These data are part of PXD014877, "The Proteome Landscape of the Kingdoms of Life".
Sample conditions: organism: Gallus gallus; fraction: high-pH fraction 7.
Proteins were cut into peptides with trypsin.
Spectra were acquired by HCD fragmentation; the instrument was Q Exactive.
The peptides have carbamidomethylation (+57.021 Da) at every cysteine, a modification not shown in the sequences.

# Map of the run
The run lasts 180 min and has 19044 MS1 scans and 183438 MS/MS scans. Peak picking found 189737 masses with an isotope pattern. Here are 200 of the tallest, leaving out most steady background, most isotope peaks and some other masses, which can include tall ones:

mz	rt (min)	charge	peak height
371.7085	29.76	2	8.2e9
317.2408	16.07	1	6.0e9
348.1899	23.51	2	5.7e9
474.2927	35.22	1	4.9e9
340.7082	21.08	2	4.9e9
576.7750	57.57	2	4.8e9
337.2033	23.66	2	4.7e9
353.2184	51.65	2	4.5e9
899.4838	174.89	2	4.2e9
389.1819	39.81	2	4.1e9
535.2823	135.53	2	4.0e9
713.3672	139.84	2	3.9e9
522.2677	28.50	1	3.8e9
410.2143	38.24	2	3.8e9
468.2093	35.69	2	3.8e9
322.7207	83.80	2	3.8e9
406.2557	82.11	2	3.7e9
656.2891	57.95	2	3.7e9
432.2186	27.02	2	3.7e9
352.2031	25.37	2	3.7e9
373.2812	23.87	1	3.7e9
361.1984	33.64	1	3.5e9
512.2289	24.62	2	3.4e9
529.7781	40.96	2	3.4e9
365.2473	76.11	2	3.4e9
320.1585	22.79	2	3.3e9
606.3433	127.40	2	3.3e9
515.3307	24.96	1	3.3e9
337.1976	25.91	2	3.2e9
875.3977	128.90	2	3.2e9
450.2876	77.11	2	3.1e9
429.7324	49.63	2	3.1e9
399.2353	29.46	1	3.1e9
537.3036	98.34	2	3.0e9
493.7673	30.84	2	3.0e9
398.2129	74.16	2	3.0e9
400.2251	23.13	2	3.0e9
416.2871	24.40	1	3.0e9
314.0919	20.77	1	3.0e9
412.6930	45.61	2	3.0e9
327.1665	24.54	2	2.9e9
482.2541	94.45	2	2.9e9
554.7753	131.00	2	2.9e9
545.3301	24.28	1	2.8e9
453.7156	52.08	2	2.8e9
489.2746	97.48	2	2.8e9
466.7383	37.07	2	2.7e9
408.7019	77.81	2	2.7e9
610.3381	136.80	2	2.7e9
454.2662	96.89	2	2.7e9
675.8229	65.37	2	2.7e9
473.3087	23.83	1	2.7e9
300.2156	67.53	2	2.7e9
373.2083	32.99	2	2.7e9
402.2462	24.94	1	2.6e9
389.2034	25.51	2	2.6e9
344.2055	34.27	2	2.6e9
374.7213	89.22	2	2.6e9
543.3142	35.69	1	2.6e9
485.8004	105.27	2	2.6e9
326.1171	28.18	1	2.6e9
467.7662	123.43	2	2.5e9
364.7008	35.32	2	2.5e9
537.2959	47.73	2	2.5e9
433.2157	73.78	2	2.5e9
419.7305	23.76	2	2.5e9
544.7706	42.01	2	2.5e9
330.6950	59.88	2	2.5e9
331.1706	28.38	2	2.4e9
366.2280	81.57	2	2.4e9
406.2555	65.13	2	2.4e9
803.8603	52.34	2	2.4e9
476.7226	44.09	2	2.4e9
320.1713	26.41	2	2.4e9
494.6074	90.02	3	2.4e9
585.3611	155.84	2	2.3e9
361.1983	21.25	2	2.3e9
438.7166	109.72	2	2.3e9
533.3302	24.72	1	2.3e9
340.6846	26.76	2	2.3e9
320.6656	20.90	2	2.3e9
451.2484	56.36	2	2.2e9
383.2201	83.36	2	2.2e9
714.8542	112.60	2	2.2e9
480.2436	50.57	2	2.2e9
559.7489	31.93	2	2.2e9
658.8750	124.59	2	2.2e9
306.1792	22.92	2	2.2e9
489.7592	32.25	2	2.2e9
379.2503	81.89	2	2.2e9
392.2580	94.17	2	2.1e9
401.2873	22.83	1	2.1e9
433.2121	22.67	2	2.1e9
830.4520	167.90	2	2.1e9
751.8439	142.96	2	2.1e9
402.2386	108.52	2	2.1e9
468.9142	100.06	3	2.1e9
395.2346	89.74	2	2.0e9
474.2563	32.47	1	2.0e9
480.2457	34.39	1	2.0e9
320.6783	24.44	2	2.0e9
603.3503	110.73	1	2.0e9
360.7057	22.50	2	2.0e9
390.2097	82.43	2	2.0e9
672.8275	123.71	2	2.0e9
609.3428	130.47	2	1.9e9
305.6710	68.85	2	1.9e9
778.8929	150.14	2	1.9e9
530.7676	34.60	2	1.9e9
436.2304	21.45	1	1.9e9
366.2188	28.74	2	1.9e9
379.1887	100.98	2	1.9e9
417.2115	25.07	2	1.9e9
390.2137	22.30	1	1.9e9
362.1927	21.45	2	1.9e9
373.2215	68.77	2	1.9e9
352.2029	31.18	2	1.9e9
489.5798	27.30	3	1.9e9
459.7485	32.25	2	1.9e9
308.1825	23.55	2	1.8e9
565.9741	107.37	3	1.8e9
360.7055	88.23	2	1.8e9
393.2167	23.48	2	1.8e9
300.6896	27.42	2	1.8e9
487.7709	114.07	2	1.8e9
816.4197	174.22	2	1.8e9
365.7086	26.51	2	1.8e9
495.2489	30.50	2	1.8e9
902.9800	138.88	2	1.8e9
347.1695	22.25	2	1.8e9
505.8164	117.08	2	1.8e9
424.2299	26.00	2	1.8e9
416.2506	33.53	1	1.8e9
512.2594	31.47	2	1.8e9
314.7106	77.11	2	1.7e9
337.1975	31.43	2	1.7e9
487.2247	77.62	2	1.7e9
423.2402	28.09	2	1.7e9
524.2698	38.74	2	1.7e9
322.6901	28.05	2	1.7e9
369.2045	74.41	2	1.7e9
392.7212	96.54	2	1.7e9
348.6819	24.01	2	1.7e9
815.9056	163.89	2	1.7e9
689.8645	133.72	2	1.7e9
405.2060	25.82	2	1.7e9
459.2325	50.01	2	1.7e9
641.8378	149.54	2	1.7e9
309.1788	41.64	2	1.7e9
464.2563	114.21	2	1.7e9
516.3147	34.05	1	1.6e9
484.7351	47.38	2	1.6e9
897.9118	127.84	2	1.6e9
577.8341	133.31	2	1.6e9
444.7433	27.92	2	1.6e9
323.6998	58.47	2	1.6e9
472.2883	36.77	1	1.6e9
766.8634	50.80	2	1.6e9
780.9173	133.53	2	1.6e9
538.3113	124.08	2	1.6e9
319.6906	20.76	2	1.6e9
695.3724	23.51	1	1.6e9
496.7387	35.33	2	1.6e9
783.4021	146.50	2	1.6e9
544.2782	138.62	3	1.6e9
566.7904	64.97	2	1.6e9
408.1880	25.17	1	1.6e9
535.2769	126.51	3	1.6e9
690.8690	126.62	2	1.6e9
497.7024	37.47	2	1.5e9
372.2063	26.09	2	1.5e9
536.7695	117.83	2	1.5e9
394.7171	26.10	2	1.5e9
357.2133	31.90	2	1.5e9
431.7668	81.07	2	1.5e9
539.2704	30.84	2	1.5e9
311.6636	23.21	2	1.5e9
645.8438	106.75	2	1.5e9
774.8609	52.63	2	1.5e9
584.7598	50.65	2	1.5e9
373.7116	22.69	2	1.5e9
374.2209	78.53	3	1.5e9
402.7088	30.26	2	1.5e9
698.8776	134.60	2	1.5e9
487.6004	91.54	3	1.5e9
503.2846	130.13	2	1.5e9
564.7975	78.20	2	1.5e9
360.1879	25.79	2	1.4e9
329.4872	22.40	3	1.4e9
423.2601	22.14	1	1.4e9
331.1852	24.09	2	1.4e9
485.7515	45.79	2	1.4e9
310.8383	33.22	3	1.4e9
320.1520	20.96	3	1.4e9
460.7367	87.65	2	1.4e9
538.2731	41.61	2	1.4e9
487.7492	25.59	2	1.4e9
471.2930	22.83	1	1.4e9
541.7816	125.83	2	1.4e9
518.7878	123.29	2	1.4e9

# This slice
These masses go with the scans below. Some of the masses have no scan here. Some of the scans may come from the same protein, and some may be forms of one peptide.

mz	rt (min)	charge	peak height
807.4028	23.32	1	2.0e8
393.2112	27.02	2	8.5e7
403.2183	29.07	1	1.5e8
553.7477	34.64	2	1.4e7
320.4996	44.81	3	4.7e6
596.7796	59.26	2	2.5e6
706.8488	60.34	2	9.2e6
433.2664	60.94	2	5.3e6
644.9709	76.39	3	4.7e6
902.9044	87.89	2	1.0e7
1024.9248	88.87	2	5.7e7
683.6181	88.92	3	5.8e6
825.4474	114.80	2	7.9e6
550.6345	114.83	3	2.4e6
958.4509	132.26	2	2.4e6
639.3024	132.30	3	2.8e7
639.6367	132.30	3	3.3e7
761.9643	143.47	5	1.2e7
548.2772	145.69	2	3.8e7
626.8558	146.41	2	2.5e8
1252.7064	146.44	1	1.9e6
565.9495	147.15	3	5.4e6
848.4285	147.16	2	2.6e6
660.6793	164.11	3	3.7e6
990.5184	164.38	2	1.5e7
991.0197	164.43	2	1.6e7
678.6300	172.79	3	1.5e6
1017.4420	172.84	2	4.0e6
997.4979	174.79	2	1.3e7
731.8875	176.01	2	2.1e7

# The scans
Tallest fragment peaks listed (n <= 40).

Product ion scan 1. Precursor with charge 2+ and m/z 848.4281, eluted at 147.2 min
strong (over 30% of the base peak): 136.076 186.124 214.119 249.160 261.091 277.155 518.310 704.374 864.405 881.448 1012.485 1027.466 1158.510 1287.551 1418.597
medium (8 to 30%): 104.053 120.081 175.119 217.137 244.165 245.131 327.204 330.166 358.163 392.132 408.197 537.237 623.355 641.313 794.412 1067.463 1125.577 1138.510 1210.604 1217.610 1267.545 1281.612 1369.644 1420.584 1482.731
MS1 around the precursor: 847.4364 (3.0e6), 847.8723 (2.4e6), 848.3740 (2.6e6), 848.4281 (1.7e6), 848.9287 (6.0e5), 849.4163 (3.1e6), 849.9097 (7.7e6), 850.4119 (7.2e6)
Assignment: NVLDELMSGNPHLEK, probability 90%
Protein: Calcineurin B homologous protein 3 (TESC, A0AVX7)
Ions assigned: 104.053 M immonium; 186.124 a2; 214.119 b2; 327.204 b3; 358.163 int. LDE; 623.355 y5; 794.412 y7; 881.448 y8; 1012.485 y9; 1125.577 y10; 1369.644 y12; 1482.731 y13
Likely co-fragmented peptide: YIMEMYCGEPFVR, charge 2, m/z 847.87; its peaks: 175.119 y1; 277.155 b2; 408.197 b3; 518.310 y4; 537.237 b4; 704.374 y6; 864.405 y7; 1027.466 y8; 1158.510 y9; 1287.551 y10; 1418.597 y11

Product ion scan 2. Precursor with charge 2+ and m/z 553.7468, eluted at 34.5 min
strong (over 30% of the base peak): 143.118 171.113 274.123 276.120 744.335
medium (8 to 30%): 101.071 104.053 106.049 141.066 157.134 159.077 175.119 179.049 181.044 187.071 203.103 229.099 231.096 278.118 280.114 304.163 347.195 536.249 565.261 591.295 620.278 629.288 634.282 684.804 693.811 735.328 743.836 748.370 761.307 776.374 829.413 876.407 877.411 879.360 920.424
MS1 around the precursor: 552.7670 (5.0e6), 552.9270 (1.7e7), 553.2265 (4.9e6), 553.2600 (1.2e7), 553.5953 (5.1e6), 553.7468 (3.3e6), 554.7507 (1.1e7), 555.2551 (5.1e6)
Assignment: ADGSGQMDVAR, probability 70%
Protein: BRCA1-A complex subunit RAP80 (UIMC1, A0A8V0YBE7), if the peptide is right
Ions assigned: 101.071 Q immonium; 104.053 M immonium; 159.077 a2; 175.119 y1; 187.071 b2; 591.295 y5; 776.374 y7; 920.424 y9

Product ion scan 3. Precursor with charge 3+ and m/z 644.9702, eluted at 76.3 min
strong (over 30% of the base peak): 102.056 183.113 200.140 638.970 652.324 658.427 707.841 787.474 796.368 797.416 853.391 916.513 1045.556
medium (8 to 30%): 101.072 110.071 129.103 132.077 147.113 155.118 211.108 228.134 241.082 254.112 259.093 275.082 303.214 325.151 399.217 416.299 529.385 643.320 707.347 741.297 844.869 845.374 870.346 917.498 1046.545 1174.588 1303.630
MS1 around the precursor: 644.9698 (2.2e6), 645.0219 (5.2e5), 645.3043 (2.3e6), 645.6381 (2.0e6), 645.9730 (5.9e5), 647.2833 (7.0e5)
Assignment: QVNCQEEEEEELLRK, probability 99%
Protein: BRCA1-A complex subunit RAP80 (UIMC1, A0A8V0YBE7)
Ions assigned: 101.072 a1; 102.056 E immonium; 129.103 y1-H2O; 147.113 y1; 200.140 a2; 211.108 b2-NH3; 228.134 b2; 241.082 int. EE-H2O; 259.093 int. EE; 275.082 int. NC; 303.214 y2; 325.151 b3-NH3; 416.299 y3; 529.385 y4; 638.970 precursor-H2O 3+; 643.320 y10-H2O 2+; 652.324 y10 2+; 658.427 y5; 707.347 y11-H2O 2+; 707.841 y11-NH3 2+; 741.297 b6-H2O; 787.474 y6; 796.368 y12 2+; 844.869 y13-NH3 2+; 845.374 y13-NH3 2+ isotope; 853.391 y13 2+; 870.346 b7-H2O; 916.513 y7; 1045.556 y8; 1174.588 y9; 1303.630 y10

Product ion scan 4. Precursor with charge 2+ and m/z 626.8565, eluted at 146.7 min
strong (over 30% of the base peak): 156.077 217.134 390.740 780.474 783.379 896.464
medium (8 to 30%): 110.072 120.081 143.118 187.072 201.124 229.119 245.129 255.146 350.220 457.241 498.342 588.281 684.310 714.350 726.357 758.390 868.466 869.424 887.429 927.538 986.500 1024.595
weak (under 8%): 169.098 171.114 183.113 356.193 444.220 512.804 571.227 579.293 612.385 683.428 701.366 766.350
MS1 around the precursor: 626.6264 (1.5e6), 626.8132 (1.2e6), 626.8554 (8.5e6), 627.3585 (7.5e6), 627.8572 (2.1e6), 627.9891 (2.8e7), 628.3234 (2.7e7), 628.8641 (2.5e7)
Assignment: EVPFPANPILR, probability 99%
Protein: WD repeat-containing protein 3 (WDR3, A0A8V0ZP70)
Ions assigned: 120.081 F immonium; 201.124 a2; 229.119 b2; 390.740 y7 2+; 498.342 y4; 512.804 y9 2+; 612.385 y5; 683.428 y6; 780.474 y7; 927.538 y8; 1024.595 y9

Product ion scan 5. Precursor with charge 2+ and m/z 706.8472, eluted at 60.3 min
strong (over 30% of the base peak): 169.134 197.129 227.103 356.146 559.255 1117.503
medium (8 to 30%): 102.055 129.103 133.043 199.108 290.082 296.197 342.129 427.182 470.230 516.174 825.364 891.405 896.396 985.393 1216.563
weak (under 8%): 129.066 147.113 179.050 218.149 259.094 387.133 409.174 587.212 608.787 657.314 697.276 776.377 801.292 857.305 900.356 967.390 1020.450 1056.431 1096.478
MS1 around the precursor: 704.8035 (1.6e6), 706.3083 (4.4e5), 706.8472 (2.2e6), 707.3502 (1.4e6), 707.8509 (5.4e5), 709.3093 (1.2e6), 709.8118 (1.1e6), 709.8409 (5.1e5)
Assignment: VPVPEDSQDEVAK, probability 99%
Protein: protein-tyrosine-phosphatase (PTPN14, F1NVR5)
Ions assigned: 102.055 E immonium; 129.103 y1-H2O; 147.113 y1; 169.134 a2; 197.129 b2; 199.108 int. PE-CO; 218.149 y2; 227.103 int. PE; 296.197 b3; 342.129 int. PED; 559.255 y10 2+; 608.787 y11 2+; 657.314 y12 2+; 776.377 y7; 891.405 y8; 1020.450 y9; 1096.478 b10; 1117.503 y10; 1216.563 y11

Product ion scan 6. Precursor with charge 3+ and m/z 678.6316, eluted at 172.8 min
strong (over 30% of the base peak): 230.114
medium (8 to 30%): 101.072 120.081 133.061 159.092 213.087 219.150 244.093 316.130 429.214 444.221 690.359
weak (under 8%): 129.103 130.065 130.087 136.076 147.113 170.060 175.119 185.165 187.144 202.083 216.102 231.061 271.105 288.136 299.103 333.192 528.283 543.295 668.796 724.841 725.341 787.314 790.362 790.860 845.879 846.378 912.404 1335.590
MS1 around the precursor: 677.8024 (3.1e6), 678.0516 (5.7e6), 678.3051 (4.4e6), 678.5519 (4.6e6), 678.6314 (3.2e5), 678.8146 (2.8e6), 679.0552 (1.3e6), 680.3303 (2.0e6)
Assignment: TMDCEYALCSLFVPGDR, probability 85%
Protein: WD repeat-containing protein 3 (WDR3, A0A8V0ZP70)
Ions assigned: 120.081 F immonium; 136.076 Y immonium; 175.119 y1; 444.221 y4; 543.295 y5; 690.359 y6

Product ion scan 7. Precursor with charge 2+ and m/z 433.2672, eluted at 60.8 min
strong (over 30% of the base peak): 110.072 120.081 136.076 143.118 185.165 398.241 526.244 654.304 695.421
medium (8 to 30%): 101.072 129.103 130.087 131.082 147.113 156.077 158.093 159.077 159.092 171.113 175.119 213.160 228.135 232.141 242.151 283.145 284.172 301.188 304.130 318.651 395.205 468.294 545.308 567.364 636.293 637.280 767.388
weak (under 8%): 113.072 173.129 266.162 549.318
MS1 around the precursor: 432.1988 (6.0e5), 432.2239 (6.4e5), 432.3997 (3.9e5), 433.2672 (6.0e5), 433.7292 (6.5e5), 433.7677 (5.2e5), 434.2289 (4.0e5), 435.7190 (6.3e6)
Assignment: GIGAVLAHK, probability 99%
Protein: RNA polymerase-associated protein CTR9 homolog (CTR9, Q6PD62, Homo sapiens)
Ions assigned: 110.072 H immonium; 129.103 y1-H2O; 130.087 y1-NH3; 143.118 a2; 147.113 y1; 171.113 b2; 228.135 b3; 242.151 int. IGA; 266.162 y2-H2O; 284.172 y2; 398.241 b5; 468.294 y4; 567.364 y5; 695.421 y7

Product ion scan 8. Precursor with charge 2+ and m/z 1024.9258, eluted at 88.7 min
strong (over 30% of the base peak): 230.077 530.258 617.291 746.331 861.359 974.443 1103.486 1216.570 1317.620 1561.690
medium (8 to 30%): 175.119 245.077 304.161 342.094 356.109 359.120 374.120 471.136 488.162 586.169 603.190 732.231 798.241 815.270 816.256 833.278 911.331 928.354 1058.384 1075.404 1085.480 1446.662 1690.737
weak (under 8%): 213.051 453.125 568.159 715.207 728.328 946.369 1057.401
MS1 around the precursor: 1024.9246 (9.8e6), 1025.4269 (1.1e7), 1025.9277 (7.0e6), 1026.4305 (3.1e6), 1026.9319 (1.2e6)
Assignment: DNEEDETLELDESPEER, probability 99%
Protein: WD repeat-containing protein 3 (WDR3, A0A8V0ZP70)
Ions assigned: 175.119 y1; 213.051 b2-NH3; 230.077 b2; 245.077 int. ED; 304.161 y2; 342.094 b3-NH3; 356.109 int. EED-H2O; 359.120 b3; 374.120 int. EED; 471.136 b4-NH3; 488.162 b4; 530.258 y4; 586.169 b5-NH3; 603.190 b5; 617.291 y5; 715.207 b6-NH3; 728.328 y6-H2O; 732.231 b6; 746.331 y6; 815.270 b7-H2O; 816.256 b7-NH3; 833.278 b7; 861.359 y7; 928.354 b8-H2O; 946.369 b8; 974.443 y8; 1057.401 b9-H2O; 1058.384 b9-NH3; 1075.404 b9; 1085.480 y9-H2O; 1103.486 y9; 1216.570 y10; 1317.620 y11; 1446.662 y12; 1561.690 y13; 1690.737 y14

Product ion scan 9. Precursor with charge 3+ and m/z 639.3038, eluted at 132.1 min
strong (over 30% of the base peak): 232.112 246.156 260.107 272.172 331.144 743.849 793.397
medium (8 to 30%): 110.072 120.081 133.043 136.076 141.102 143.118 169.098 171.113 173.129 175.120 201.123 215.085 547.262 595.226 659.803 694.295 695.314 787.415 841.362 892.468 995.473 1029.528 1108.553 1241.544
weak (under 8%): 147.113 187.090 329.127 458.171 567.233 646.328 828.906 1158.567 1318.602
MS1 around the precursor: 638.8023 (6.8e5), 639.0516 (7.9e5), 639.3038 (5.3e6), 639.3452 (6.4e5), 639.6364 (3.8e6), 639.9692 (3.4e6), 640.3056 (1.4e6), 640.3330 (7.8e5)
Assignment: CVAVPACEHVFVWDAR, probability 99%
Protein: WD repeat-containing protein 3 (WDR3, A0A8V0ZP70)
Ions assigned: 110.072 H immonium; 120.081 F immonium; 133.043 a1; 141.102 int. PA-CO; 143.118 int. VA-CO; 169.098 int. PA; 171.113 int. VA; 175.120 y1; 232.112 a2; 246.156 y2; 260.107 b2; 329.127 int. PAC; 331.144 b3; 458.171 int. PACE; 547.262 y4; 595.226 int. PACEH; 646.328 y5; 659.803 y10 2+; 694.295 int. PACEHV; 743.849 y12 2+; 793.397 y6; 828.906 y14 2+; 892.468 y7; 1029.528 y8; 1158.567 y9; 1318.602 y10

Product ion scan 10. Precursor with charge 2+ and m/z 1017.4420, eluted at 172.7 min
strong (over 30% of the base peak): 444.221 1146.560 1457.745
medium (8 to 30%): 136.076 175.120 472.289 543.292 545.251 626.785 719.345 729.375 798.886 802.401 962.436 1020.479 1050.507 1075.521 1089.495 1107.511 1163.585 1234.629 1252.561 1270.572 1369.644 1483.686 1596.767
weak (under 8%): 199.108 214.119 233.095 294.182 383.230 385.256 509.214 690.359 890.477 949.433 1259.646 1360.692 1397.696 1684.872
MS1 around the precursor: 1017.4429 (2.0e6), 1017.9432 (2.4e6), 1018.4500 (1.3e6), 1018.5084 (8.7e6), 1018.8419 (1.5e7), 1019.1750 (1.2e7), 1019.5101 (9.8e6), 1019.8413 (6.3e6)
The same neutral mass as scan 6, in a different charge state and at about the same time. The peaks in common include that scan's y1, y4, y5 and y6.
Assignment: TMDCEYALCSLFVPGDR, probability 99%
Protein: WD repeat-containing protein 3 (WDR3, A0A8V0ZP70)
Ions assigned: 136.076 Y immonium; 175.120 y1; 233.095 b2; 444.221 y4; 543.292 y5; 690.359 y6; 890.477 y8; 1050.507 y9; 1146.560 y10-NH3; 1163.585 y10; 1234.629 y11; 1397.696 y12

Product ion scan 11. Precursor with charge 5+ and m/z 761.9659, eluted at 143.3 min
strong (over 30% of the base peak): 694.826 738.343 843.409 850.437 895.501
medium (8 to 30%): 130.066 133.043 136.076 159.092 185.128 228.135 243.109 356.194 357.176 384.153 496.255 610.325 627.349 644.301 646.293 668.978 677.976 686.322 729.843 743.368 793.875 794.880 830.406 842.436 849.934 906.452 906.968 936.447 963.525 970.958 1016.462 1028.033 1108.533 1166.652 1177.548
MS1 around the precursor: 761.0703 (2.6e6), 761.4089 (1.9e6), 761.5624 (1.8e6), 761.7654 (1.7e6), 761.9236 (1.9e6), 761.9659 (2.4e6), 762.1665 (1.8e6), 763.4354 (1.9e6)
Assignment: FEHIQTLEGHHQEVWCLALSPNGDYVVSASHDK picked at isotope +2, probability 90%
Protein: WD repeat-containing protein 3 (WDR3, A0A8V0ZP70)
Ions assigned: 133.043 C(cam) immonium; 136.076 Y immonium; 159.092 W immonium; 185.128 int. LA; 357.176 int. QEV; 384.153 int. PNGD; 644.301 y6; 646.293 y12 2+; 677.976 b16 3+; 686.322 y13-NH3 2+; 694.826 y13 2+; 738.343 y14 2+; 743.368 y7; 793.875 b13 2+; 794.880 y15 2+; 830.406 y16 2+; 842.436 y8; 843.409 b14 2+; 936.447 b15 2+; 1016.462 b16 2+; 1108.533 b18 2+; 1177.548 y11

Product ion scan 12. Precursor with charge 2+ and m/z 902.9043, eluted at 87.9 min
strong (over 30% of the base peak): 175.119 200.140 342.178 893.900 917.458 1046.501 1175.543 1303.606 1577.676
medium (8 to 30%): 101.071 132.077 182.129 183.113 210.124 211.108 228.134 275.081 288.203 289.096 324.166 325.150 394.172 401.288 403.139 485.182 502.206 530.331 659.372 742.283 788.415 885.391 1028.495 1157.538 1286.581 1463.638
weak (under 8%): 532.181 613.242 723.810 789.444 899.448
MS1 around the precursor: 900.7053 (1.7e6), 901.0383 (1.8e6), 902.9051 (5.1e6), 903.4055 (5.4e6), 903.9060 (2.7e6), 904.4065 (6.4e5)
Relative to scan 3, the neutral mass is about 128.09 Da lighter. Recurring here: that scan's b2. Moved by the same mass: scan 3's y2 to 175.119 (y1 here), y3 to 288.203 (y2 here), y4 to 401.288 (y3 here), y5 to 530.331 (y4 here), y6 to 659.372 (y5 here).
Assignment: QVNCQEEEEEELLR, probability 99%
Protein: BRCA1-A complex subunit RAP80 (UIMC1, A0A8V0YBE7)
Ions assigned: 101.071 a1; 175.119 y1; 200.140 a2; 210.124 b2-H2O; 211.108 b2-NH3; 228.134 b2; 275.081 int. NC; 288.203 y2; 289.096 int. CQ; 324.166 b3-H2O; 325.150 b3-NH3; 342.178 b3; 401.288 y3; 403.139 int. NCQ; 485.182 b4-NH3; 502.206 b4; 530.331 y4; 532.181 int. NCQE; 613.242 b5-NH3; 659.372 y5; 723.810 y11-NH3 2+; 742.283 b6-NH3; 788.415 y6; 893.900 precursor-H2O 2+; 899.448 y7-H2O; 917.458 y7; 1028.495 y8-H2O; 1046.501 y8; 1157.538 y9-H2O; 1175.543 y9; 1286.581 y10-NH3; 1303.606 y10; 1463.638 y11; 1577.676 y12

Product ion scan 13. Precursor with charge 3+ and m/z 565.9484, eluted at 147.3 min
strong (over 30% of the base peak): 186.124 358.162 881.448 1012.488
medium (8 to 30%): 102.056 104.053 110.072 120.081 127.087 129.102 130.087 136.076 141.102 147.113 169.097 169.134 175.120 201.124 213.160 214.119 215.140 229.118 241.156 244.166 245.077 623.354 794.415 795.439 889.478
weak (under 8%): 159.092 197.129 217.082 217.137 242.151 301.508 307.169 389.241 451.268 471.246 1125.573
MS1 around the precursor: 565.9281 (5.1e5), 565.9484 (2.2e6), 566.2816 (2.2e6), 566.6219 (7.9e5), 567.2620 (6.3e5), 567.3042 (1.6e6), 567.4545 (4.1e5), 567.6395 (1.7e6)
Same neutral mass as scan 1, in a different charge state and at about the same time. Shared peaks include that scan's b2, y5, y7, y8, y9 and y10.
Assignment: NVLDELMSGNPHLEK, probability 99%
Protein: Calcineurin B homologous protein 3 (TESC, A0AVX7)
Ions assigned: 102.056 E immonium; 104.053 M immonium; 110.072 H immonium; 129.102 y1-H2O; 130.087 y1-NH3; 147.113 y1; 186.124 a2; 201.124 int. LD-CO; 213.160 int. VL; 214.119 b2; 217.082 int. DE-CO; 229.118 int. LD; 245.077 int. DE; 358.162 int. LDE; 389.241 y3; 471.246 int. LDEL; 623.354 y5; 794.415 y7; 881.448 y8; 1012.488 y9; 1125.573 y10

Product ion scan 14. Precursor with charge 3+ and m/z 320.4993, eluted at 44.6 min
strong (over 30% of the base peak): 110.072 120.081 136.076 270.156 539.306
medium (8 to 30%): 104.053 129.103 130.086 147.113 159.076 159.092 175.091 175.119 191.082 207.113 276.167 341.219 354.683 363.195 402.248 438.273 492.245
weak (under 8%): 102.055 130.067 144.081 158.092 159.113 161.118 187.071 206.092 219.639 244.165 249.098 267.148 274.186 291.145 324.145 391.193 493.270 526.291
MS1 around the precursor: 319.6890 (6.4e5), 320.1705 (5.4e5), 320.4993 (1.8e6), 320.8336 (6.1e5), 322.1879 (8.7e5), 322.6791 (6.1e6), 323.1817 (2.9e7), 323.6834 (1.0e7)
Assignment: AYWHQVR, probability 95%
Protein: Putative phospholipase B-like 2 (PLBD2, Q2KIY5, Bos taurus)
Ions assigned: 110.072 H immonium; 136.076 Y immonium; 158.092 y1-NH3; 159.092 W immonium; 175.119 y1; 207.113 a2; 270.156 y4 2+; 274.186 y2; 324.145 int. WH; 354.683 y5-NH3 2+; 363.195 y5 2+; 402.248 y3; 539.306 y4

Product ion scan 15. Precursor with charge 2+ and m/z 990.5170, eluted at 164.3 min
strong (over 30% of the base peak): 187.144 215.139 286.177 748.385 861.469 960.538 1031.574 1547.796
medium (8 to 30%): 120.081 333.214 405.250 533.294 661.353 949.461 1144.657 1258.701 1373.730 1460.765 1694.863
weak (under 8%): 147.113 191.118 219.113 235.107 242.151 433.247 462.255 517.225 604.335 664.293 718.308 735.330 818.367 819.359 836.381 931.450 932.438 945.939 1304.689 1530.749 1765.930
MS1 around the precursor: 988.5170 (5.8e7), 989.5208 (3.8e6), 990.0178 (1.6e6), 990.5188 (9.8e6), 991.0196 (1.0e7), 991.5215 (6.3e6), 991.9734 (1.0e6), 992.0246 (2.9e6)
Assignment: TLAFSSDNIAVLSGAAESVK, probability 99%
Protein: WD repeat-containing protein 3 (WDR3, A0A8V0ZP70)
Ions assigned: 120.081 F immonium; 147.113 y1; 187.144 a2; 191.118 int. AF-CO; 215.139 b2; 219.113 int. AF; 235.107 int. FS; 286.177 b3; 333.214 y3; 405.250 a4; 433.247 b4; 462.255 y4; 533.294 y5; 604.335 y6; 661.353 y7; 748.385 y8; 818.367 b8-H2O; 819.359 b8-NH3; 836.381 b8; 861.469 y9; 931.450 b9-H2O; 932.438 b9-NH3; 949.461 b9; 960.538 y10; 1031.574 y11; 1144.657 y12; 1258.701 y13; 1373.730 y14; 1460.765 y15; 1547.796 y16; 1694.863 y17

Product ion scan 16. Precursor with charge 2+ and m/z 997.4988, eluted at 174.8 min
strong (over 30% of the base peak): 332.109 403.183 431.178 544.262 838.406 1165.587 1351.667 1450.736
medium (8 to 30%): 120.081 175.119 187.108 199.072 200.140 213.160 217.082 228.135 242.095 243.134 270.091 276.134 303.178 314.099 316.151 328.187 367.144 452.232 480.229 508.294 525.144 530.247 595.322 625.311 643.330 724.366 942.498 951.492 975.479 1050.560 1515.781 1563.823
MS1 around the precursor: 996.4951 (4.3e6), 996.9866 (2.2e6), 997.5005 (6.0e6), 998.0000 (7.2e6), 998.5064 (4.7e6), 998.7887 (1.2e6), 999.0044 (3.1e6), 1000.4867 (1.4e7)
Assignment: DTDVIVWDVINESGLYR, probability 99%
Protein: WD repeat-containing protein 3 (WDR3, A0A8V0ZP70)
Ions assigned: 175.119 y1; 199.072 b2-H2O; 200.140 int. IN-CO; 213.160 int. VI; 217.082 b2; 228.135 int. IN; 314.099 b3-H2O; 316.151 int. TDV; 328.187 int. DVI; 332.109 b3; 403.183 a4; 431.178 b4; 508.294 y4; 544.262 b5; 595.322 y5; 643.330 b6; 724.366 y6; 838.406 y7; 951.492 y8; 1050.560 y9; 1165.587 y10; 1351.667 y11; 1450.736 y12; 1563.823 y13

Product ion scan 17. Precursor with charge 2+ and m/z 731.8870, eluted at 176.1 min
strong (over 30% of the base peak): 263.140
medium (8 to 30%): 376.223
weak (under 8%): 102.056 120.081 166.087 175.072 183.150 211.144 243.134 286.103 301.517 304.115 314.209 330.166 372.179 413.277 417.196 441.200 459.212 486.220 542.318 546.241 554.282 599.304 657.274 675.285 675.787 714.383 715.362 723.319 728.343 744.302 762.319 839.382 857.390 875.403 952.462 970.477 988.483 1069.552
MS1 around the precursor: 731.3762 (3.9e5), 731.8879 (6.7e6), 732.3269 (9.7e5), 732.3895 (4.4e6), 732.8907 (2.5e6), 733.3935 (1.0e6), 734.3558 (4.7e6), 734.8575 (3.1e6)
Assignment: SSELEESLLVLPF, probability 99%
Protein: WD repeat-containing protein 3 (WDR3, A0A8V0ZP70)
Ions assigned: 102.056 E immonium; 120.081 F immonium; 166.087 y1; 175.072 b2; 183.150 int. LP-CO; 211.144 int. LP; 243.134 int. EL; 263.140 y2; 286.103 b3-H2O; 304.115 b3; 314.209 int. SLL; 330.166 int. SEL; 372.179 int. ELE; 376.223 y3; 413.277 int. SLLV; 417.196 b4; 459.212 int. SELE; 546.241 b5; 657.274 b6-H2O; 675.285 b6; 744.302 b7-H2O; 762.319 b7; 857.390 b8-H2O; 875.403 b8; 970.477 b9-H2O; 988.483 b9; 1069.552 b10-H2O

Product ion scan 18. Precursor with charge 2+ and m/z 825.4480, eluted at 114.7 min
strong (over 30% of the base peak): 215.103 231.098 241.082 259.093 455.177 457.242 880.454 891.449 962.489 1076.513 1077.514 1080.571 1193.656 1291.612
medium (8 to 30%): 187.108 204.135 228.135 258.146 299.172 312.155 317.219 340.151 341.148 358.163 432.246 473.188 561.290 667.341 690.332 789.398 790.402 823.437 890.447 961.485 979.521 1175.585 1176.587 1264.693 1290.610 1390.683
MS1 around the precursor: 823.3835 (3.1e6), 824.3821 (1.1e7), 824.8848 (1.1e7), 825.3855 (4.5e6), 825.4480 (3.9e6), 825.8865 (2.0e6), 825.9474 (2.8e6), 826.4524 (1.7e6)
Assignment: SAVQAITVGGVGTSQFK, probability 99%
Protein: Protein lin-54 homolog (LIN54, A0A8V0XB38)
Ions assigned: 258.146 b3; 299.172 int. AVQ; 457.242 b5; 667.341 y6; 823.437 y8; 880.454 y9; 962.489 y10-NH3; 979.521 y10; 1080.571 y11; 1193.656 y12; 1264.693 y13

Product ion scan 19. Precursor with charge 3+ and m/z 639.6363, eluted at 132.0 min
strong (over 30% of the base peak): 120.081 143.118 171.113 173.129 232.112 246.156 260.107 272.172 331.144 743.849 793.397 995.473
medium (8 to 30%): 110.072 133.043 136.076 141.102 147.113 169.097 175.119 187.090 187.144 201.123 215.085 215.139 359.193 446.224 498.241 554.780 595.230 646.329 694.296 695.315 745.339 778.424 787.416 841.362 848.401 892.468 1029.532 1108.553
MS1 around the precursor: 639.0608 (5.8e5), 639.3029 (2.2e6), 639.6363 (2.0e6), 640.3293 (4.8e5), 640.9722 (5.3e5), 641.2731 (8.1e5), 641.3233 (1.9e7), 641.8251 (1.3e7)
Assignment: CVAVPACEHVFVWDAR picked at isotope +1, probability 99%
Protein: WD repeat-containing protein 3 (WDR3, A0A8V0ZP70)
Ions assigned: 110.072 H immonium; 120.081 F immonium; 133.043 a1; 141.102 int. PA-CO; 143.118 int. VA-CO; 169.097 int. PA; 171.113 int. VA; 175.119 y1; 232.112 a2; 246.156 y2; 260.107 b2; 331.144 b3; 595.230 int. PACEH; 646.329 y5; 694.296 int. PACEHV; 743.849 y12 2+; 793.397 y6; 892.468 y7; 1029.532 y8

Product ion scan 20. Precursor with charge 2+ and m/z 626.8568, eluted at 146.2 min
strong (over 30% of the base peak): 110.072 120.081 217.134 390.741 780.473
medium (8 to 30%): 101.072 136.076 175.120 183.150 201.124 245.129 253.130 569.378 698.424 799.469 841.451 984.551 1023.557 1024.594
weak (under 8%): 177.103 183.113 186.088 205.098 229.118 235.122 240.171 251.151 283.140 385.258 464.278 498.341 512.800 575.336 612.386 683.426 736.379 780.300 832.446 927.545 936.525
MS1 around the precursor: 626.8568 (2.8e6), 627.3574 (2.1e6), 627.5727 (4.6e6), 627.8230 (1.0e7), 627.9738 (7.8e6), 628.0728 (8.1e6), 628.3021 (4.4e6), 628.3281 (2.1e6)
Same precursor as scan 4. Recurring here: scan 4's y4, y5, y6, y7, y7 2+, y8, y9 and y9 2+.
Assignment: EVPFPANPILR, probability 99%
Protein: WD repeat-containing protein 3 (WDR3, A0A8V0ZP70)
Ions assigned: 120.081 F immonium; 175.120 y1; 186.088 int. AN; 201.124 a2; 217.134 int. PF-CO; 229.118 b2; 245.129 int. PF; 283.140 int. PAN; 390.741 y7 2+; 464.278 y8 2+; 498.341 y4; 512.800 y9 2+; 612.386 y5; 683.426 y6; 780.473 y7; 927.545 y8; 1024.594 y9

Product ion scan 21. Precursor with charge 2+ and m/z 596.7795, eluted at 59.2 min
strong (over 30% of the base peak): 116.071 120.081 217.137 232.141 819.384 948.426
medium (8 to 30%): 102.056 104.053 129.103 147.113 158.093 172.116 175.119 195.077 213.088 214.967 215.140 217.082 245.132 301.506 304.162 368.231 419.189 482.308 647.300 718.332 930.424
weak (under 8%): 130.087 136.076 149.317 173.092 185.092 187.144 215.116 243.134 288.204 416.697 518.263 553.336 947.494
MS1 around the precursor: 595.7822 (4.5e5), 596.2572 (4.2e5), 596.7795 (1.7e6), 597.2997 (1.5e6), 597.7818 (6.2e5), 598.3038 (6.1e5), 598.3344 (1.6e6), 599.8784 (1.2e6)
Assignment: MIETAQ(deam)VDER, probability 99%
Protein: Ras-related protein Rab-21 (RAB21, Q9UL25, Homo sapiens)
Ions assigned: 102.056 E immonium; 104.053 M immonium; 158.093 y1-NH3; 173.092 int. TA; 175.119 y1; 215.140 int. IE-CO; 217.137 a2; 243.134 int. IE; 245.132 b2; 304.162 y2; 419.189 y3; 647.300 y5; 718.332 y6; 819.384 y7; 930.424 y8-H2O; 948.426 y8

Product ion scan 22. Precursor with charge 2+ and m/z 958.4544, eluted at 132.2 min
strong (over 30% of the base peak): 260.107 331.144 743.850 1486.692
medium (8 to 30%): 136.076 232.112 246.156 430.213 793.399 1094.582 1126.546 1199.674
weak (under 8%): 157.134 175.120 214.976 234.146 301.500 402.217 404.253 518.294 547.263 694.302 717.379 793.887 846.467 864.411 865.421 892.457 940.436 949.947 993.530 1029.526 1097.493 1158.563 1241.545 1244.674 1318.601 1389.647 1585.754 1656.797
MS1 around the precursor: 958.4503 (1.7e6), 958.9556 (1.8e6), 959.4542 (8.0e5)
The same neutral mass as scan 9, at another charge and at about the same time. The peaks in common include that scan's y1, y2, y4, y6, y8, y9, y10 and y12 2+.
Assignment: CVAVPACEHVFVWDAR, probability 99%
Protein: WD repeat-containing protein 3 (WDR3, A0A8V0ZP70)
Ions assigned: 175.120 y1; 232.112 a2; 246.156 y2; 260.107 b2; 331.144 b3; 402.217 a4; 430.213 b4; 547.263 y4; 694.302 int. PACEHV; 743.850 y12 2+; 793.399 y6; 949.947 precursor-NH3 2+; 1029.526 y8; 1158.563 y9; 1318.601 y10; 1389.647 y11; 1486.692 y12; 1585.754 y13; 1656.797 y14

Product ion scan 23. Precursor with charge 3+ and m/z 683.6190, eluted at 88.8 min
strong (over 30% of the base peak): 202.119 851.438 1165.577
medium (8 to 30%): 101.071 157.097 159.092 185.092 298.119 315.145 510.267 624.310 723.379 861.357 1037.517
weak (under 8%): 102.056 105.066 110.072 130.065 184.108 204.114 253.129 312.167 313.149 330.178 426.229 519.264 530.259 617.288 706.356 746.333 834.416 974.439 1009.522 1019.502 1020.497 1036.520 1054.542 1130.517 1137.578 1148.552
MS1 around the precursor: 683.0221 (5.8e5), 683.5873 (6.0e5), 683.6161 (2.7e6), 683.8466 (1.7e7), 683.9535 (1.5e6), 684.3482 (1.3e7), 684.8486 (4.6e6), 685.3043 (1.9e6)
The same neutral mass as scan 8, at another charge and at about the same time. Shared peaks include scan 8's y4, y5, y6, y7 and y8.
Assignment: DNEEDETLELDESPEER, probability 90%
Protein: WD repeat-containing protein 3 (WDR3, A0A8V0ZP70)
Ions assigned: 102.056 E immonium; 530.259 y4; 617.288 y5; 746.333 y6; 861.357 y7; 974.439 y8

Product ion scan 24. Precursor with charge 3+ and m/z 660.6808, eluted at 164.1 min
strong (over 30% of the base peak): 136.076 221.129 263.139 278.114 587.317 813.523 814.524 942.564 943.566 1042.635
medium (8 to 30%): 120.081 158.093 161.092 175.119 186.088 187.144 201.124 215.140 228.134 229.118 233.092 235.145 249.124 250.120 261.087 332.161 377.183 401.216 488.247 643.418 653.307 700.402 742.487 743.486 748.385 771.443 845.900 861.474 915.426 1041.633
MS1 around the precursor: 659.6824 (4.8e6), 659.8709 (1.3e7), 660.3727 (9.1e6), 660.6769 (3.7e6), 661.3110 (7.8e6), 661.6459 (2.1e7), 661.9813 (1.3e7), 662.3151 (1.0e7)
Same neutral mass as scan 15, in a different charge state and at about the same time. Shared peaks include that scan's b2, y8 and y9.
Assignment: TLAFSSDNIAVLSGAAESVK, probability 60%
Protein: WD repeat-containing protein 3 (WDR3, A0A8V0ZP70), if the peptide is right
Ions assigned: 120.081 F immonium; 187.144 a2; 215.140 b2; 748.385 y8; 861.474 y9
Likely co-fragmented peptide: YNVEAVELLIR, charge 2, m/z 659.87; its peaks: 175.119 y1; 278.114 b2; 377.183 b3; 643.418 y5; 742.487 y6; 813.523 y7; 942.564 y8; 1041.633 y9

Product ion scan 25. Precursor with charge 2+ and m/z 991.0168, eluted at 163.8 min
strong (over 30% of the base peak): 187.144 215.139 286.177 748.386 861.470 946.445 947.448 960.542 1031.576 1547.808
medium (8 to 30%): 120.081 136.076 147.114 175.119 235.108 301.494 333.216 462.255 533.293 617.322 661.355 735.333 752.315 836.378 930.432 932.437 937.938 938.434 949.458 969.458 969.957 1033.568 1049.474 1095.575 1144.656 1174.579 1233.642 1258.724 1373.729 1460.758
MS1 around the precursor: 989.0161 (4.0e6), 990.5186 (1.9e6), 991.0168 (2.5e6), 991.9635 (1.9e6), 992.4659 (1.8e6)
Assignment: TLAFSSDNIAVLSGAAESVK picked at isotope +1, probability 99%
Protein: WD repeat-containing protein 3 (WDR3, A0A8V0ZP70)
Ions assigned: 120.081 F immonium; 147.114 y1; 187.144 a2; 215.139 b2; 235.108 int. FS; 286.177 b3; 333.216 y3; 462.255 y4; 533.293 y5; 661.355 y7; 748.386 y8; 836.378 b8; 861.470 y9; 932.437 b9-NH3; 949.458 b9; 960.542 y10; 1031.576 y11; 1144.656 y12; 1258.724 y13; 1373.729 y14; 1460.758 y15; 1547.808 y16

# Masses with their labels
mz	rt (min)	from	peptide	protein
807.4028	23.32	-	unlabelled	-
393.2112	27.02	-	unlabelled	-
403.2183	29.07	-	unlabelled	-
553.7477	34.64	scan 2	ADGSGQMDVAR (uncertain)	UIMC1, if the peptide is right
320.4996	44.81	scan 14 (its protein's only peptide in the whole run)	AYWHQVR	PLBD2 (rests on one peptide)
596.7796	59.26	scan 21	MIETAQ(deam)VDER	RAB21
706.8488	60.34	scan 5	VPVPEDSQDEVAK	PTPN14
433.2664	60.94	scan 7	GIGAVLAHK	CTR9
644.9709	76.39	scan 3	QVNCQEEEEEELLRK	UIMC1
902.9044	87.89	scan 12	QVNCQEEEEEELLR	UIMC1
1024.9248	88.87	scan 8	DNEEDETLELDESPEER	WDR3
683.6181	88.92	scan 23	DNEEDETLELDESPEER	WDR3
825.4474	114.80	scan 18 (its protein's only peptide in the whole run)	SAVQAITVGGVGTSQFK	LIN54 (rests on one peptide)
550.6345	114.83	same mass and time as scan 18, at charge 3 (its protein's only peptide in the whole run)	SAVQAITVGGVGTSQFK	LIN54 (rests on one peptide)
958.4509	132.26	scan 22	CVAVPACEHVFVWDAR	WDR3
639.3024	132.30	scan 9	CVAVPACEHVFVWDAR	WDR3
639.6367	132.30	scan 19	CVAVPACEHVFVWDAR picked at isotope +1	WDR3
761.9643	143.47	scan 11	FEHIQTLEGHHQEVWCLALSPNGDYVVSASHDK picked at isotope +2	WDR3
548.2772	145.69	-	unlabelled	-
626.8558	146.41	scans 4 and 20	EVPFPANPILR	WDR3
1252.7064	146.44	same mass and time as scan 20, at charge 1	EVPFPANPILR	WDR3
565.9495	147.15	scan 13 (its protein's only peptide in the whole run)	NVLDELMSGNPHLEK	TESC (rests on one peptide)
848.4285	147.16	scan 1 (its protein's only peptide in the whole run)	NVLDELMSGNPHLEK	TESC (rests on one peptide)
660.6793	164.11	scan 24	TLAFSSDNIAVLSGAAESVK (uncertain)	WDR3, if the peptide is right
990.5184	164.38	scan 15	TLAFSSDNIAVLSGAAESVK	WDR3
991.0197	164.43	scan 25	TLAFSSDNIAVLSGAAESVK picked at isotope +1	WDR3
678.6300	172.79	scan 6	TMDCEYALCSLFVPGDR	WDR3
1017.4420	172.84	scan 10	TMDCEYALCSLFVPGDR	WDR3
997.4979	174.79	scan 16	DTDVIVWDVINESGLYR	WDR3
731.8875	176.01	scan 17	SSELEESLLVLPF	WDR3

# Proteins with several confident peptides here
- Scans 3 and 12: 2 peptides of BRCA1-A complex subunit RAP80 (UIMC1, A0A8V0YBE7). These scans cover residues 101-115 of its 778 residues. Scan 2 may belong here too.
- Scans 4, 6, 8, 9, 10, 11, 15, 16, 17, 19, 20, 22, 23 and 25: 8 peptides of WD repeat-containing protein 3 (WDR3, A0A8V0ZP70). These scans cover residues 38-53, 128-144, 247-263, 416-435, 447-463, 661-693, 783-793 and 813-825 of its 948 residues. Scan 24 may belong here too.